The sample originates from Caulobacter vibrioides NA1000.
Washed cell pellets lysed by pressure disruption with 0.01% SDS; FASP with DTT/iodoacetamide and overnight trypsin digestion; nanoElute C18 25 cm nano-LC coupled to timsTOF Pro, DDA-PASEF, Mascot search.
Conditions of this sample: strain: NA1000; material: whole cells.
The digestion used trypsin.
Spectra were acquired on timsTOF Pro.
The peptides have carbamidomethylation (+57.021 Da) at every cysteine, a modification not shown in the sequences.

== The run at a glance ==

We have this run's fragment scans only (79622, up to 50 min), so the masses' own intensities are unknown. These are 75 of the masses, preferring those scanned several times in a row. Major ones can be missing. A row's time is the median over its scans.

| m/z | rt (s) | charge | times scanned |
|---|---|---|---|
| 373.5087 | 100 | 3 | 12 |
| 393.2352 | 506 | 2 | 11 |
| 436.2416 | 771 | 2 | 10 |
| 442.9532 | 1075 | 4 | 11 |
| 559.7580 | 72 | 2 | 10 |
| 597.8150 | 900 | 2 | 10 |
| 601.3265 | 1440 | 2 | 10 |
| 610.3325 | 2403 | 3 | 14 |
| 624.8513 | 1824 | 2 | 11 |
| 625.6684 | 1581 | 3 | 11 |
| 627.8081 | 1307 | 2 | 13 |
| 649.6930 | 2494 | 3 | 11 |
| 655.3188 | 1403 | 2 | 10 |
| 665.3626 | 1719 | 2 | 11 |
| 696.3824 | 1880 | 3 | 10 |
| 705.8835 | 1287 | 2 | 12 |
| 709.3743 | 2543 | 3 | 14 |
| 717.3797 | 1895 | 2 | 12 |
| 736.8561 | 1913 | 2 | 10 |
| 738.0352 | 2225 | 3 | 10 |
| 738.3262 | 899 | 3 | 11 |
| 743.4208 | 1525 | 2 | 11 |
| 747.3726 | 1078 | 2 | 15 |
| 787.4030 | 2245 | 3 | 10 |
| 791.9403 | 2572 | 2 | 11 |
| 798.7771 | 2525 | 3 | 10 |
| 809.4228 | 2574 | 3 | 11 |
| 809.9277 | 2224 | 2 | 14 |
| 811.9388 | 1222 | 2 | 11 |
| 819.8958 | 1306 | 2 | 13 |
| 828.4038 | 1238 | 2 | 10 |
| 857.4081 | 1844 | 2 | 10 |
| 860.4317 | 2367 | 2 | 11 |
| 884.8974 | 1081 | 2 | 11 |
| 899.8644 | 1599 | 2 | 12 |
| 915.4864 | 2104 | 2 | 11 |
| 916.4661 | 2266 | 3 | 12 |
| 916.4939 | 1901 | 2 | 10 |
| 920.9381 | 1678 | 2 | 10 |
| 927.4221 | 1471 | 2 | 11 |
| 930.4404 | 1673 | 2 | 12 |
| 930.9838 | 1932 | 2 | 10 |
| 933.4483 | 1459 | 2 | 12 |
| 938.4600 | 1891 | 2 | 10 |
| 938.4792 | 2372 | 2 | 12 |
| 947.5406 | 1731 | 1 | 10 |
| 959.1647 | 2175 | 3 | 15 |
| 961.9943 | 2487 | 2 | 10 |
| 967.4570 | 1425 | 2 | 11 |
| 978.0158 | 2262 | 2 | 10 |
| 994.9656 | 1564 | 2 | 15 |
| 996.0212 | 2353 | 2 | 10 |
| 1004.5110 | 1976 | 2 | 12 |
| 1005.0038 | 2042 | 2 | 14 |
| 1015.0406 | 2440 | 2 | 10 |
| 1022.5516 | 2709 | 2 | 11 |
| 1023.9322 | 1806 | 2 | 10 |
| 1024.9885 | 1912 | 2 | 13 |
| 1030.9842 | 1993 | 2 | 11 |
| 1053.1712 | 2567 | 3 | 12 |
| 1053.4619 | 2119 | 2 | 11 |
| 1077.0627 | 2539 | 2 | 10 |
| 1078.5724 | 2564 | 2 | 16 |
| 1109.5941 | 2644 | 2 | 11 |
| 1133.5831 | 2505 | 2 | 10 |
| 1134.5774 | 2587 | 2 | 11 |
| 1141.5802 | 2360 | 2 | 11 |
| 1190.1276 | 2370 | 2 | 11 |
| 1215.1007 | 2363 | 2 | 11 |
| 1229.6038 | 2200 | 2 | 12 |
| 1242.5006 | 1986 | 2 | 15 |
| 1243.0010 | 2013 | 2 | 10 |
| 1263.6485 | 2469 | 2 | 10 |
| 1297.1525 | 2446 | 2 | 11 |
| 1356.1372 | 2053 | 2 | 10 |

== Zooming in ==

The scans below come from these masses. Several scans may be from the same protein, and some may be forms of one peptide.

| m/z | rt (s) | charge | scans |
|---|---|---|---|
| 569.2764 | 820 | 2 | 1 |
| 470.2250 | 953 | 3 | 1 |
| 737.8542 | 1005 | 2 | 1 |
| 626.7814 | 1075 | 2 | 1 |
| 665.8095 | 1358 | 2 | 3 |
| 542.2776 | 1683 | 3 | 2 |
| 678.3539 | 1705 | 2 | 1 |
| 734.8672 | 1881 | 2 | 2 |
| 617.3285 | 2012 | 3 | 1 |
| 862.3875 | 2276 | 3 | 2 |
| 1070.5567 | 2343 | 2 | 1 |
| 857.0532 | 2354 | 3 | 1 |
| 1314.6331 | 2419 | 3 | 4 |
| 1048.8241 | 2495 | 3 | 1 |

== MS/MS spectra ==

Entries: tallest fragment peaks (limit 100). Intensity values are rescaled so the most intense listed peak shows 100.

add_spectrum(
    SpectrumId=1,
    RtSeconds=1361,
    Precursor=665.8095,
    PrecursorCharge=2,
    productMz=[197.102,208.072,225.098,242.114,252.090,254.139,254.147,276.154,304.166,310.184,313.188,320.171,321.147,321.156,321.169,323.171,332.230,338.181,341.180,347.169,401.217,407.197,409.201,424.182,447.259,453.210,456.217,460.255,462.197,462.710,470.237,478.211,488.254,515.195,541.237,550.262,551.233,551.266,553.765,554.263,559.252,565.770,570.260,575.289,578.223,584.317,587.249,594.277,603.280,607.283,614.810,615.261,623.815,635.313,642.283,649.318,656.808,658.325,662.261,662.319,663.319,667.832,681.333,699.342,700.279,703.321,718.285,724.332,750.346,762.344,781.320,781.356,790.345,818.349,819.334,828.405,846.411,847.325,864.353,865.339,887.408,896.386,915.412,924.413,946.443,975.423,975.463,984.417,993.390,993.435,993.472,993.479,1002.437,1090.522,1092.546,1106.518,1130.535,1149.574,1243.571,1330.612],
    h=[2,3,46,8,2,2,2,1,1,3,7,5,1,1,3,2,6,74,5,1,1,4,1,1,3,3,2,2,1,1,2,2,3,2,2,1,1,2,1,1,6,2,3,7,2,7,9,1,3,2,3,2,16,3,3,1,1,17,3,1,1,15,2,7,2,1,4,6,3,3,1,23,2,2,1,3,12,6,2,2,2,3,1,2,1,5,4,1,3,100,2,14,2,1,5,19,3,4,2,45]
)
ID: SHIPDGPGYMEK
Assignment confidence: 0.99
Could also be: none
Peaks accounted for: y9 at 993.44, b3 at 338.18, b2 at 225.10, parent at 1330.61, y7 at 781.36, y10 at 1106.52, internal-PDGPGY at 587.25, y6 at 724.33, y9-H2O at 975.42, b3-H2O at 320.17, y3 at 407.20, y4 at 570.26, a3 at 310.18, y8 at 896.39, a2 at 197.10, b9 at 924.41, internal-PGYME at 578.22, b6 at 607.28, y11 at 1243.57, y10(2+) iso1 at 554.26, y2 at 276.15, internal-PDGPG at 424.18, parent-H2O(2+) at 656.81, b9(2+) at 462.71, y10(2+) at 553.77, b5 at 550.26

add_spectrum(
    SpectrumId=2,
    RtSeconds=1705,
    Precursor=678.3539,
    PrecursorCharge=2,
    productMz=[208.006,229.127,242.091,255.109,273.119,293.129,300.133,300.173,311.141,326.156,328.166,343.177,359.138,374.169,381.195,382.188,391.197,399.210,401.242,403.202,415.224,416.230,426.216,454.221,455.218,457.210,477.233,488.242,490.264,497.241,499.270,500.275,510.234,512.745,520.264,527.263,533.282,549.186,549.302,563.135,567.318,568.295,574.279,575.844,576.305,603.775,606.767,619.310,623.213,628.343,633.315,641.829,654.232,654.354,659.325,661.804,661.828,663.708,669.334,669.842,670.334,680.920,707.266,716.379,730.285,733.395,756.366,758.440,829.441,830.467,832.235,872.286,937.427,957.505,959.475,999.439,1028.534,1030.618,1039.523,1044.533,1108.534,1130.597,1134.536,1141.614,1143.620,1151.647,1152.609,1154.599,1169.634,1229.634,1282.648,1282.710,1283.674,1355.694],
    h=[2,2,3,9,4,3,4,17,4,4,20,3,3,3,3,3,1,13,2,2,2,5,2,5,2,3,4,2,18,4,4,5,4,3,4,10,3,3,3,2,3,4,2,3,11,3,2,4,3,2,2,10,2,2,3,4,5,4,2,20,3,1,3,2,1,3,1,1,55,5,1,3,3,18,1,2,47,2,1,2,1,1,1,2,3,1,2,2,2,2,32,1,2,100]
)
ID: no confident match

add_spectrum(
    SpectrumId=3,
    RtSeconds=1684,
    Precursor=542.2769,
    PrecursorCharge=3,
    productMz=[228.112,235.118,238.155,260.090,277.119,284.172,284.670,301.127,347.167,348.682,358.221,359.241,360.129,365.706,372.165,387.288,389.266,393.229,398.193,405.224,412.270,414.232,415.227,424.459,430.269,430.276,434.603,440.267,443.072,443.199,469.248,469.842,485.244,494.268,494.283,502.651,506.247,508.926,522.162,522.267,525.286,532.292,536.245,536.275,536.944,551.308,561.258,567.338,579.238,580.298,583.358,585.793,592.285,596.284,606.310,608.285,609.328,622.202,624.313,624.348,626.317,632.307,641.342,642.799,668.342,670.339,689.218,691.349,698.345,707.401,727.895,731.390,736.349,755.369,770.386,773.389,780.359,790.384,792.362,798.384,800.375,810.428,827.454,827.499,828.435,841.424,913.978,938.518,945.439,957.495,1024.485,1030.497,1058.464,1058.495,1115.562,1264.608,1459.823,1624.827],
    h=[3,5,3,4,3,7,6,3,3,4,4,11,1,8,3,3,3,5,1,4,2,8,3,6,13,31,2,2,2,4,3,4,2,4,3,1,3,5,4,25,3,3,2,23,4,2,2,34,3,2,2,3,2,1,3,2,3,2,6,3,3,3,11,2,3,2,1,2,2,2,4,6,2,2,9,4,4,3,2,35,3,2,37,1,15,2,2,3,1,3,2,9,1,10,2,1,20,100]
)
ID: RTTYFEPYHAALR
Assignment confidence: 0.99
Could also be: none
Peaks accounted for: parent at 1624.83, y7 at 827.45, b6 at 798.38, y5 at 567.34, y4 at 430.28, b4 at 522.27, parent-H2O(3+) at 536.28, y3 at 359.24, b8 at 1058.50, a6 at 770.39, a8 at 1030.50, y6(2+) at 365.71, y7(2+) at 414.23, y5(2+) at 284.17, internal-HAAL at 393.23, b6-H2O at 780.36, internal-YHA at 372.17, y7-NH3 at 810.43, y4-H2O at 412.27

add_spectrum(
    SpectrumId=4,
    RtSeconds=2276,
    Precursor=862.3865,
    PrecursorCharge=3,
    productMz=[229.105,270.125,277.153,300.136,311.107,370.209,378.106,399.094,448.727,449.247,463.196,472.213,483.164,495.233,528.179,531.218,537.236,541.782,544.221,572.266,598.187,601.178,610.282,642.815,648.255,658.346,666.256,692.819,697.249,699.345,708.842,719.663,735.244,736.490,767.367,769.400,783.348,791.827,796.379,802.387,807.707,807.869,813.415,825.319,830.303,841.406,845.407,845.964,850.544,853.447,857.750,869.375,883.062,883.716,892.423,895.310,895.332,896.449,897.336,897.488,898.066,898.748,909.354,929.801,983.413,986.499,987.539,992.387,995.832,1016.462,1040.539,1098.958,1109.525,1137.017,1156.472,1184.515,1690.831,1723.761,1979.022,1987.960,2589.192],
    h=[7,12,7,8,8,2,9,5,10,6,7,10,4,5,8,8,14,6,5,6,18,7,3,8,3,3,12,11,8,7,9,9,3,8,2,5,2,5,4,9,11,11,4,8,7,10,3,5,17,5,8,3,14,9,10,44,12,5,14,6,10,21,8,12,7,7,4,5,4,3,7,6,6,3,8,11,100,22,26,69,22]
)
ID: GYM[Oxidation]DDPAEPPTPDTWPTPFHAAR
Assignment confidence: 0.60
Could also be: none
Peaks accounted for: y15 at 1690.83, y18 at 1987.96, b8 at 895.31, b5 at 598.19, y9(2+) at 541.78, y20(2+) at 1109.53, b4 at 483.16

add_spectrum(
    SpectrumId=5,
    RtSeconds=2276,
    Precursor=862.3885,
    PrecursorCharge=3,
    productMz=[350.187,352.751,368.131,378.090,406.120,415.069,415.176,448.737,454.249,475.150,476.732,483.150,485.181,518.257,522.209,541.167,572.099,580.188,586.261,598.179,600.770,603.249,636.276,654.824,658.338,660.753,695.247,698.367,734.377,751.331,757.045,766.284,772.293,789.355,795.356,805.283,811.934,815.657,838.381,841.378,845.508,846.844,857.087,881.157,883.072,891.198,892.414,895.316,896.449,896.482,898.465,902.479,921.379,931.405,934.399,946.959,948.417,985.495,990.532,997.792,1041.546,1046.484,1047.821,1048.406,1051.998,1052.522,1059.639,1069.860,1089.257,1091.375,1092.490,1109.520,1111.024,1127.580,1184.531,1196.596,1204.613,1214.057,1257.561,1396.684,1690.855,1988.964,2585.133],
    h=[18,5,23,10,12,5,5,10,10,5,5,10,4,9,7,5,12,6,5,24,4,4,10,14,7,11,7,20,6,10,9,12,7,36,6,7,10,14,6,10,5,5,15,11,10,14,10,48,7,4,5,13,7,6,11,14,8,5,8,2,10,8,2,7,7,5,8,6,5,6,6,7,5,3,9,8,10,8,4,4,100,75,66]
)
ID: GYM[Oxidation]DDPAEPPTPDTWPTPFHAAR
Assignment confidence: 0.90
Could also be: none
Peaks accounted for: y15 at 1690.86, parent at 2585.13, b8 at 895.32, b5 at 598.18, b3 at 368.13, y6 at 698.37, b7 at 766.28, y4 at 454.25, b4 at 483.15, y8(2+) at 448.74, y19(2+) at 1052.00, y20(2+) at 1109.52, b6 at 695.25, y18-H2O(2+) at 985.50, internal-M[Oxidation]DDP at 475.15, y8 at 896.48

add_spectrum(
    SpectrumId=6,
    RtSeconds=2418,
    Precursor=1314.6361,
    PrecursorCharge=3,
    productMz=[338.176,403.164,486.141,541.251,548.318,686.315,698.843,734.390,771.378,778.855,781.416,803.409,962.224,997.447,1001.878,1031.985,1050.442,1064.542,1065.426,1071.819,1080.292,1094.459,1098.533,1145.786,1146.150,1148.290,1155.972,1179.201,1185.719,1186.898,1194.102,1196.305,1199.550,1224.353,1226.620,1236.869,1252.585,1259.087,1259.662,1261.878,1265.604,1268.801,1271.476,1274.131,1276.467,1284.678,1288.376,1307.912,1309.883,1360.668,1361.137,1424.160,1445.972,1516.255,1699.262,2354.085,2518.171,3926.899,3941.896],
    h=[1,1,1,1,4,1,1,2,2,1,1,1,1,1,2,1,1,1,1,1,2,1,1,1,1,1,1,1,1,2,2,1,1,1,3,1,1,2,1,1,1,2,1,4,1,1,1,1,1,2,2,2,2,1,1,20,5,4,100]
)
ID: TVIDVNRDPSGASLYPGQATTELCPTTTFDGEPLYR
Assignment confidence: 0.60
Could also be: none
Peaks accounted for: parent at 3941.90, y21 at 2354.09, y4 at 548.32, y6 at 734.39, y22(2+) at 1259.09, y13(2+) at 778.86, y2 at 338.18, b7-NH3 at 781.42, y31-NH3(2+) at 1699.26, y12(2+) at 698.84

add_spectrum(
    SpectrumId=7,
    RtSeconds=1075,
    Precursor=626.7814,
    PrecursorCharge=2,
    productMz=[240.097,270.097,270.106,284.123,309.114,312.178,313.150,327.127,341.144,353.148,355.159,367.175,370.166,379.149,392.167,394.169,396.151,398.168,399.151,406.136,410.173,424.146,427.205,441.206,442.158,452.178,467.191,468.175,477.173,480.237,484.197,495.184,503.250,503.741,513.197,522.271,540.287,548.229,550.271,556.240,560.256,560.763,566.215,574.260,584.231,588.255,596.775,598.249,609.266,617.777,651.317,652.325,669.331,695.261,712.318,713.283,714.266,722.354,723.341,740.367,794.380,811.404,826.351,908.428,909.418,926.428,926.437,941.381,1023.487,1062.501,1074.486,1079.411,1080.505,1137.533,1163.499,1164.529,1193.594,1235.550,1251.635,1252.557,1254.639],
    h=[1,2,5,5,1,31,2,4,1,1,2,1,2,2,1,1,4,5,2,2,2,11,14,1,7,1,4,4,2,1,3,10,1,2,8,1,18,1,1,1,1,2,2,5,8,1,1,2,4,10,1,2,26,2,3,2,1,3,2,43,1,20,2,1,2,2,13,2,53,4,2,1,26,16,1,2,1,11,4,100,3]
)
ID: DGGPDAAEIDHR
Assignment confidence: 0.99
Could also be: none
Peaks accounted for: parent at 1252.56, y9 at 1023.49, y6 at 740.37, y2 at 312.18, y5 at 669.33, y10 at 1080.51, y7 at 811.40, y4 at 540.29, y11 at 1137.53, y3 at 427.21, b5-H2O at 424.15, parent-H2O(2+) at 617.78, b6-H2O at 495.18, b6 at 513.20, b7 at 584.23, b5 at 442.16, internal-GPD at 270.11, internal-PDA at 284.12, y10-H2O at 1062.50, b4 at 327.13, y6-H2O at 722.35, b8 at 713.28, b8-H2O at 695.26, y3-NH3 at 410.17, y11-NH3(2+) at 560.76, b7-H2O at 566.22, y6-NH3 at 723.34, y9-NH3(2+) at 503.74, y8-NH3 at 909.42, b10 at 941.38, b9 at 826.35, internal-PDAA at 355.16, y8 at 926.43, a7 at 556.24, y7-NH3 at 794.38, y5-H2O at 651.32, y11-H2O(2+) at 560.26, y4-H2O at 522.27, internal-GPDA at 341.14, y8-H2O at 908.43, b4-H2O at 309.11

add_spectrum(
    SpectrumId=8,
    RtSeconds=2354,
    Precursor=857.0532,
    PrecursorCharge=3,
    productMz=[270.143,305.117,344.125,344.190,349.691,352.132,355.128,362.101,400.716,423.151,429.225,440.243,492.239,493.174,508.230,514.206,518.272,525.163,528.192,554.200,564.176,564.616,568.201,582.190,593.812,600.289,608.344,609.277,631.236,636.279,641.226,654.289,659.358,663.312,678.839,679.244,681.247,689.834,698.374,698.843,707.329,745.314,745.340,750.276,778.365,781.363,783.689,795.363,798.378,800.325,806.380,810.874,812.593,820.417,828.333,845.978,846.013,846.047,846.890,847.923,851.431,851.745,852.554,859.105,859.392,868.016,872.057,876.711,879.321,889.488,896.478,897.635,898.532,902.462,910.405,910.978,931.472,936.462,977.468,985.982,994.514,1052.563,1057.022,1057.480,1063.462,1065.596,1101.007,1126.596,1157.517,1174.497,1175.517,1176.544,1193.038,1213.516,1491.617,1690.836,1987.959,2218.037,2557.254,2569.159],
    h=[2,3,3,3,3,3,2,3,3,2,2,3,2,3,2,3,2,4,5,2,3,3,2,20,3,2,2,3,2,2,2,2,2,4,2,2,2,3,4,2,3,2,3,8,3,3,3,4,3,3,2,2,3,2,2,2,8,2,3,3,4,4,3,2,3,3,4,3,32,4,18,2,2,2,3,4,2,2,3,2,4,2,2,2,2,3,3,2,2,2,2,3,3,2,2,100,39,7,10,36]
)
Relative to scan 5, this peptide measures about 16.01 Da lighter. Shared peaks include that scan's y6, y8 and y15. Moved by the same mass: scan 5's b3 to 352.13, b6 to 679.24, b7 to 750.28, b8 to 879.32.
ID: GYMDDPAEPPTPDTWPTPFHAAR
Assignment confidence: 0.90
Could also be: none
Peaks accounted for: y15 at 1690.84, y18 at 1987.96, parent at 2569.16, b8 at 879.32, b5 at 582.19, y8 at 896.48, b7 at 750.28, y20 at 2218.04, internal-YMDD at 525.16, y6 at 698.37, y21(3+) at 783.69, internal-MDD at 362.10, b3 at 352.13, y20-NH3(2+) at 1101.01, y12-NH3(2+) at 689.83, y6(2+) at 349.69, b5-H2O at 564.18, b6 at 679.24, y18-NH3(2+) at 985.98

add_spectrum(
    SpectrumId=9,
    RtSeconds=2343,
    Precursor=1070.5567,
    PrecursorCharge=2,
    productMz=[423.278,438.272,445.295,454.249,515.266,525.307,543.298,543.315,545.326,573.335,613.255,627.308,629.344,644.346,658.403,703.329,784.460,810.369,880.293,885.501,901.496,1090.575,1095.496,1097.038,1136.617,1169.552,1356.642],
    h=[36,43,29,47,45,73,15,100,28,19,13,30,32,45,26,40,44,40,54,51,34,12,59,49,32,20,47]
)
ID: TLSVAAIQTSYGM[Oxidation]DLQANIK
Assignment confidence: 0.60
Could also be: none
Peaks accounted for: b6 at 543.32, b6-H2O at 525.31, b9 at 885.50, y12 at 1356.64, b8 at 784.46, y5 at 573.34

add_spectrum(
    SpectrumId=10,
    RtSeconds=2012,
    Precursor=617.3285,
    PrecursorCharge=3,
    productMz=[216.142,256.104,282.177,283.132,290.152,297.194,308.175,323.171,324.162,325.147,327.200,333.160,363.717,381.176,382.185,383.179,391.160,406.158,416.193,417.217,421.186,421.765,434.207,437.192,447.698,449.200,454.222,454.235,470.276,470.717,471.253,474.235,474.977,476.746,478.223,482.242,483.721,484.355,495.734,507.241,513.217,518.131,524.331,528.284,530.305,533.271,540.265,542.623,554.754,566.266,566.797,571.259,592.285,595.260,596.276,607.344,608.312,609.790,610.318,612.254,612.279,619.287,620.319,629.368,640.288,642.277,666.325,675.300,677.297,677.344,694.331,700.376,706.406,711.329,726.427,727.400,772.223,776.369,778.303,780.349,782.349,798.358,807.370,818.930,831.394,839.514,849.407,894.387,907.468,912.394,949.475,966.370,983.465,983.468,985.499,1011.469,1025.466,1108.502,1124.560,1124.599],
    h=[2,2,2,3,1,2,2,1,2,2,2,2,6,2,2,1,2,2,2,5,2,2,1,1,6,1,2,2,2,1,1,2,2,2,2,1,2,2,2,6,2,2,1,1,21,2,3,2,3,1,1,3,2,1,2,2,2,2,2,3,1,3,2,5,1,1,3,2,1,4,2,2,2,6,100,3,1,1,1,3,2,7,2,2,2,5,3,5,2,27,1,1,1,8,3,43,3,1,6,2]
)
ID: AM[Oxidation]QGHAVSNVIPVIGANR
Assignment confidence: 0.99
Could also be: none
Peaks accounted for: y7 at 726.43, b10 at 1011.47, b9 at 912.39, y5 at 530.31, a10 at 983.47, b8 at 798.36, y7(2+) at 363.72, b11 at 1124.56, b9-H2O(2+) at 447.70, b7 at 711.33, y8 at 839.51, y6 at 629.37, y4 at 417.22, b9-H2O at 894.39, b6 at 612.25, b8-H2O at 780.35, internal-NVI at 327.20

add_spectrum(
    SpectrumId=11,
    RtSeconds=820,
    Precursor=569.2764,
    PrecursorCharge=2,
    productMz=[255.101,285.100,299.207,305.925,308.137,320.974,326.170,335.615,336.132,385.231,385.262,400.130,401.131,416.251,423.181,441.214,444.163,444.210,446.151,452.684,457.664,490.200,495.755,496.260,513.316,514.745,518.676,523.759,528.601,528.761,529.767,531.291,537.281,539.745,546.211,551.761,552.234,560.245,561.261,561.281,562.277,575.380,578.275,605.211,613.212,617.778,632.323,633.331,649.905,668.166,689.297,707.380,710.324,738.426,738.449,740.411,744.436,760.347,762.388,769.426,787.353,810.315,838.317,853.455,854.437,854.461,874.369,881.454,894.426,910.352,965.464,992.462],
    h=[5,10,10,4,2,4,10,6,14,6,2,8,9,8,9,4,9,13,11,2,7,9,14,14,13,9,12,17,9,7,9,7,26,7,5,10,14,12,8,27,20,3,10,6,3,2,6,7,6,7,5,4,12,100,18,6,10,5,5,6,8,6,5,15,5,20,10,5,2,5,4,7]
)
ID: M[Oxidation]HDPQQPIR
Assignment confidence: 0.99
Could also be: none
Peaks accounted for: y6 at 738.43, parent-CH4SO(2+) at 537.28, y7 at 853.46, b3-CH4SO at 336.13, y8(2+) at 495.76, y8(2+) iso1 at 496.26, y4 at 513.32, b2 at 285.10, b3 at 400.13, b6-CH4SO at 689.30, y3 at 385.26

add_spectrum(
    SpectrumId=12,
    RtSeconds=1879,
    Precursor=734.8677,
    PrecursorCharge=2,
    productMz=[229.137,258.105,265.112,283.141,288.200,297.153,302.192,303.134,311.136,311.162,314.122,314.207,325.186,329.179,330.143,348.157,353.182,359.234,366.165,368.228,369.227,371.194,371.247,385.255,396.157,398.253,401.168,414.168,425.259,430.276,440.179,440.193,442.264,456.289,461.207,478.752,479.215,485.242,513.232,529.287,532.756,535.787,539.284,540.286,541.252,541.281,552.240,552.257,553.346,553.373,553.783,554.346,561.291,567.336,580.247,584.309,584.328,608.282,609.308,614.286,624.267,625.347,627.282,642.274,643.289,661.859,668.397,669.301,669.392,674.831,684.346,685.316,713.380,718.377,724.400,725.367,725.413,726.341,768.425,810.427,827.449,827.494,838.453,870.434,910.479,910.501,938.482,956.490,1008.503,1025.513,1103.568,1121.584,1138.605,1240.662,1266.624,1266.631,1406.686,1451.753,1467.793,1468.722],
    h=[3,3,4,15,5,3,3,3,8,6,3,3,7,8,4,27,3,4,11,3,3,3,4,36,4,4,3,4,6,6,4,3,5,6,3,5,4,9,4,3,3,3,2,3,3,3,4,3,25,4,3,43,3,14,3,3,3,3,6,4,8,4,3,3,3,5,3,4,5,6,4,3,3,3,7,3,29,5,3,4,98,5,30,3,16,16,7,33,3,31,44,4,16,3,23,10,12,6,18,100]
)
Compared with scan 3, the neutral mass is about 156.09 Da lighter. Recurring here: scan 3's y3, y4, y5 and y7.
ID: TTYFEPYHAALR
Assignment confidence: 0.99
Could also be: none
Peaks accounted for: parent at 1468.72, y7 at 827.45, y9 at 1103.57, y8 at 956.49, b3-H2O at 348.16, y10 at 1266.62, y5 at 567.34, b3 at 366.17, b5-H2O at 624.27, y8-H2O at 938.48, y4 at 430.28, y2 at 288.20, y8(2+) at 478.75, parent-NH3(2+) at 726.34, y7-NH3 at 810.43, internal-YFE at 440.18, y11(2+) at 684.35, b4 at 513.23, y3 at 359.23, b5 at 642.27
Probable co-eluting peptide: AGVTLDANGNPAPLR, charge 2, m/z 733.39; its peaks: b4 at 329.18, y3 at 385.26, b5 at 442.26, y4 at 456.29, y5 at 553.35, y8 at 838.45

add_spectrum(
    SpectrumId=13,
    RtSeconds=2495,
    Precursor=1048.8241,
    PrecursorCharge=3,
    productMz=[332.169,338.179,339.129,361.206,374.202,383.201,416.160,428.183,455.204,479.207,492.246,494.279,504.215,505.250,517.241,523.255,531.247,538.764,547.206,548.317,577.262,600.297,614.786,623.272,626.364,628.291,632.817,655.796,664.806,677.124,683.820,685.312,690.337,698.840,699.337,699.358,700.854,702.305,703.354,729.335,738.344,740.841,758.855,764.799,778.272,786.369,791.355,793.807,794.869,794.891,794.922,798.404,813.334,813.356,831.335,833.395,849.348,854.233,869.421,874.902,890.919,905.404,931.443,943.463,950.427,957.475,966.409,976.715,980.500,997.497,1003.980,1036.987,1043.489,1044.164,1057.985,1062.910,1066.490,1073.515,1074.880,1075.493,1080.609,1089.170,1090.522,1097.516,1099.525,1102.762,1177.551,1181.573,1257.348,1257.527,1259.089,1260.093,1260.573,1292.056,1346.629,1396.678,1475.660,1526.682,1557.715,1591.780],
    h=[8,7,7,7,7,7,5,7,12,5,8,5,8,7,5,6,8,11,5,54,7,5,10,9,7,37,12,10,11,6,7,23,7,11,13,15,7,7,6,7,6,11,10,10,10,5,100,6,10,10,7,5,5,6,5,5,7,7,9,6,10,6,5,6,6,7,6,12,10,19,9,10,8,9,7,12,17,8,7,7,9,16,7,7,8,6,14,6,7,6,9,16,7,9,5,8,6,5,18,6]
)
ID: DPSGASLYPGQATTELCPTTTFDGEPLYR
Assignment confidence: 0.90
Could also be: none
Peaks accounted for: b8 at 791.36, y4 at 548.32, b7 at 628.29, y21(2+) at 1177.55, y12(2+) iso1 at 699.34, y12(2+) at 698.84, y15-H2O(2+) at 890.92, y22(2+) at 1259.09, y12 at 1396.68, b5 at 428.18, b4-H2O at 339.13, y9 at 1097.52, y2 at 338.18, y12-NH3(2+) at 690.34, y16(2+) at 950.43, b15 at 1475.66, b14 at 1346.63, a7 at 600.30

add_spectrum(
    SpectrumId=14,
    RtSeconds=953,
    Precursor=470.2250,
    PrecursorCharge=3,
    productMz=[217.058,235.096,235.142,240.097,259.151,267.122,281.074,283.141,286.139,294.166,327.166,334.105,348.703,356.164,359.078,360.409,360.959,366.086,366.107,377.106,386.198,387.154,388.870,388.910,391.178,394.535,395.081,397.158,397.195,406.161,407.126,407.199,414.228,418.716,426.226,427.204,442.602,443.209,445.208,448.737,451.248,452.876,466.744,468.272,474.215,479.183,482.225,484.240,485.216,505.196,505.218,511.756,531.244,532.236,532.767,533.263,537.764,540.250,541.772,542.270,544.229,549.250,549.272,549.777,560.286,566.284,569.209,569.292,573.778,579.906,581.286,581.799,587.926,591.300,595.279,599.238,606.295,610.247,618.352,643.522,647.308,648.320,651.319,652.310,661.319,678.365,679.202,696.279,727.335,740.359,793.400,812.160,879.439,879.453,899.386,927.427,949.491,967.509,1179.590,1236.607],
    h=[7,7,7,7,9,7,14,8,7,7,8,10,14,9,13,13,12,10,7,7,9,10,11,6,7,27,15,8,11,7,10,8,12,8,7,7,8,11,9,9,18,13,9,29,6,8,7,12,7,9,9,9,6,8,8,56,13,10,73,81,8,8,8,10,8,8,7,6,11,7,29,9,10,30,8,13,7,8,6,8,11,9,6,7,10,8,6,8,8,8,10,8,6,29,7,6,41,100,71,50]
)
Compared with scan 7, this peptide measures about 156.10 Da heavier. Shifted by that mass: that scan's y2 to 468.27 (y3 here), y7 to 967.51 (y8 here), y9 to 1179.59 (y10 here), y10 to 1236.61 (y11 here).
ID: DGGPDAAEIDHRR
Assignment confidence: 0.99
Could also be: none
Peaks accounted for: y8 at 967.51, y9(2+) iso1 at 542.27, y9(2+) at 541.77, y10 at 1179.59, y9-NH3(2+) at 533.26, y11 at 1236.61, y8-H2O at 949.49, y10-H2O(2+) at 581.29, y3 at 468.27, y3-NH3 at 451.25, y5(2+) at 348.70, y12(2+) at 647.31, internal-DAAE at 387.15, y7(2+) at 448.74, y9-H2O(2+) at 532.77, y4-NH3 at 566.28, y7-NH3 at 879.44

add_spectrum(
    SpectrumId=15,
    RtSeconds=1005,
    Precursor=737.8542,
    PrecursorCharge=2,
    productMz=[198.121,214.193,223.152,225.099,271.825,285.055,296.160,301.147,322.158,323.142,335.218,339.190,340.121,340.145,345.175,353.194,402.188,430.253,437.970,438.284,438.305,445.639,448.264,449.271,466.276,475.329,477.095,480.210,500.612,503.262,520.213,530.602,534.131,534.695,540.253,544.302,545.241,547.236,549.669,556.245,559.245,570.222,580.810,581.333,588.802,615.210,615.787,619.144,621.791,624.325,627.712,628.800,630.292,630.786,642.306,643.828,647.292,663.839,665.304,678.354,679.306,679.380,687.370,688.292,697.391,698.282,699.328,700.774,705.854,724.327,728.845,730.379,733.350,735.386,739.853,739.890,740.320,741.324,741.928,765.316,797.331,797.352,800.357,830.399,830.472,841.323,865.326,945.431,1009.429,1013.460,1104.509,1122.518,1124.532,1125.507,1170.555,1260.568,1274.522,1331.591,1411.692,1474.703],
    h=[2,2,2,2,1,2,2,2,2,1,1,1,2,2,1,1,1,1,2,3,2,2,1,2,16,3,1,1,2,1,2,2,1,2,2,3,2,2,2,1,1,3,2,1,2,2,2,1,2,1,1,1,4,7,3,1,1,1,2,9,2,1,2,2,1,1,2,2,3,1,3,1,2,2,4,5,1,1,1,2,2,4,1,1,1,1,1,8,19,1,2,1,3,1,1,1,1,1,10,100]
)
ID: KSHIPDGPGYM[Oxidation]EK
Assignment confidence: 0.90
Could also be: none
Peaks accounted for: parent at 1474.70, y9 at 1009.43, b4 at 466.28, b6 at 678.35, y9-CH4SO at 945.43, y7 at 797.35, y11(2+) at 630.29, parent-CH4SO(2+) at 705.85, a4 at 438.28, parent-H2O(2+) at 728.85, y12-NH3(2+) at 665.30, y7-CH4SO at 733.35, b2-H2O at 198.12, y10-H2O at 1104.51, b7 at 735.39, b4-H2O at 448.26, b3 at 353.19, y10 at 1122.52, y6 at 740.32

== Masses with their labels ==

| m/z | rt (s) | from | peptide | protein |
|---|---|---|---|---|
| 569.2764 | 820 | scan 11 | M[Oxidation]HDPQQPIR | Ribonuclease BN (A0A0H3CAM7) |
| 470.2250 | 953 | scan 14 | DGGPDAAEIDHRR | N-formylglutamate deformylase (A0A0H3C694) |
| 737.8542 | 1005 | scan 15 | KSHIPDGPGYM[Oxidation]EK | N-carbamoylputrescine amidase (A0A0H3C689) |
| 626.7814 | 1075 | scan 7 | DGGPDAAEIDHR | N-formylglutamate deformylase (A0A0H3C694) |
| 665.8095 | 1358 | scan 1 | SHIPDGPGYMEK | N-carbamoylputrescine amidase (A0A0H3C689) |
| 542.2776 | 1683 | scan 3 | RTTYFEPYHAALR | N-formylglutamate deformylase (A0A0H3C694) |
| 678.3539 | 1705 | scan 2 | no label | - |
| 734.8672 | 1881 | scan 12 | TTYFEPYHAALR | N-formylglutamate deformylase (A0A0H3C694) |
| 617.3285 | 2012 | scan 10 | AM[Oxidation]QGHAVSNVIPVIGANR | N-carbamoylputrescine amidase (A0A0H3C689) |
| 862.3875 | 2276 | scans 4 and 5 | GYM[Oxidation]DDPAEPPTPDTWPTPFHAAR | N-formylglutamate deformylase (A0A0H3C694) |
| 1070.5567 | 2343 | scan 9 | TLSVAAIQTSYGM[Oxidation]DLQANIK (uncertain) | N-carbamoylputrescine amidase (A0A0H3C689), if the peptide is right |
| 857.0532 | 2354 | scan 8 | GYMDDPAEPPTPDTWPTPFHAAR | N-formylglutamate deformylase (A0A0H3C694) |
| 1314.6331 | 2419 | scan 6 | TVIDVNRDPSGASLYPGQATTELCPTTTFDGEPLYR (uncertain) | N-formylglutamate deformylase (A0A0H3C694), if the peptide is right |
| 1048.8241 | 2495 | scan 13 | DPSGASLYPGQATTELCPTTTFDGEPLYR | N-formylglutamate deformylase (A0A0H3C694) |

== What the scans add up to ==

- Scans 1, 10 and 15: 3 peptides of N-carbamoylputrescine amidase (CCNA_00212, A0A0H3C689). These scans cover residues 117-129 and 198-215 of its 292 residues. Scan 9 may belong here too.
- Scans 3, 5, 7, 8, 12, 13 and 14: 6 peptides of N-formylglutamate deformylase (CCNA_01009, A0A0H3C694). These scans cover residues 76-129 and 227-249 of its 271 residues. Scans 4 and 6 may belong here too.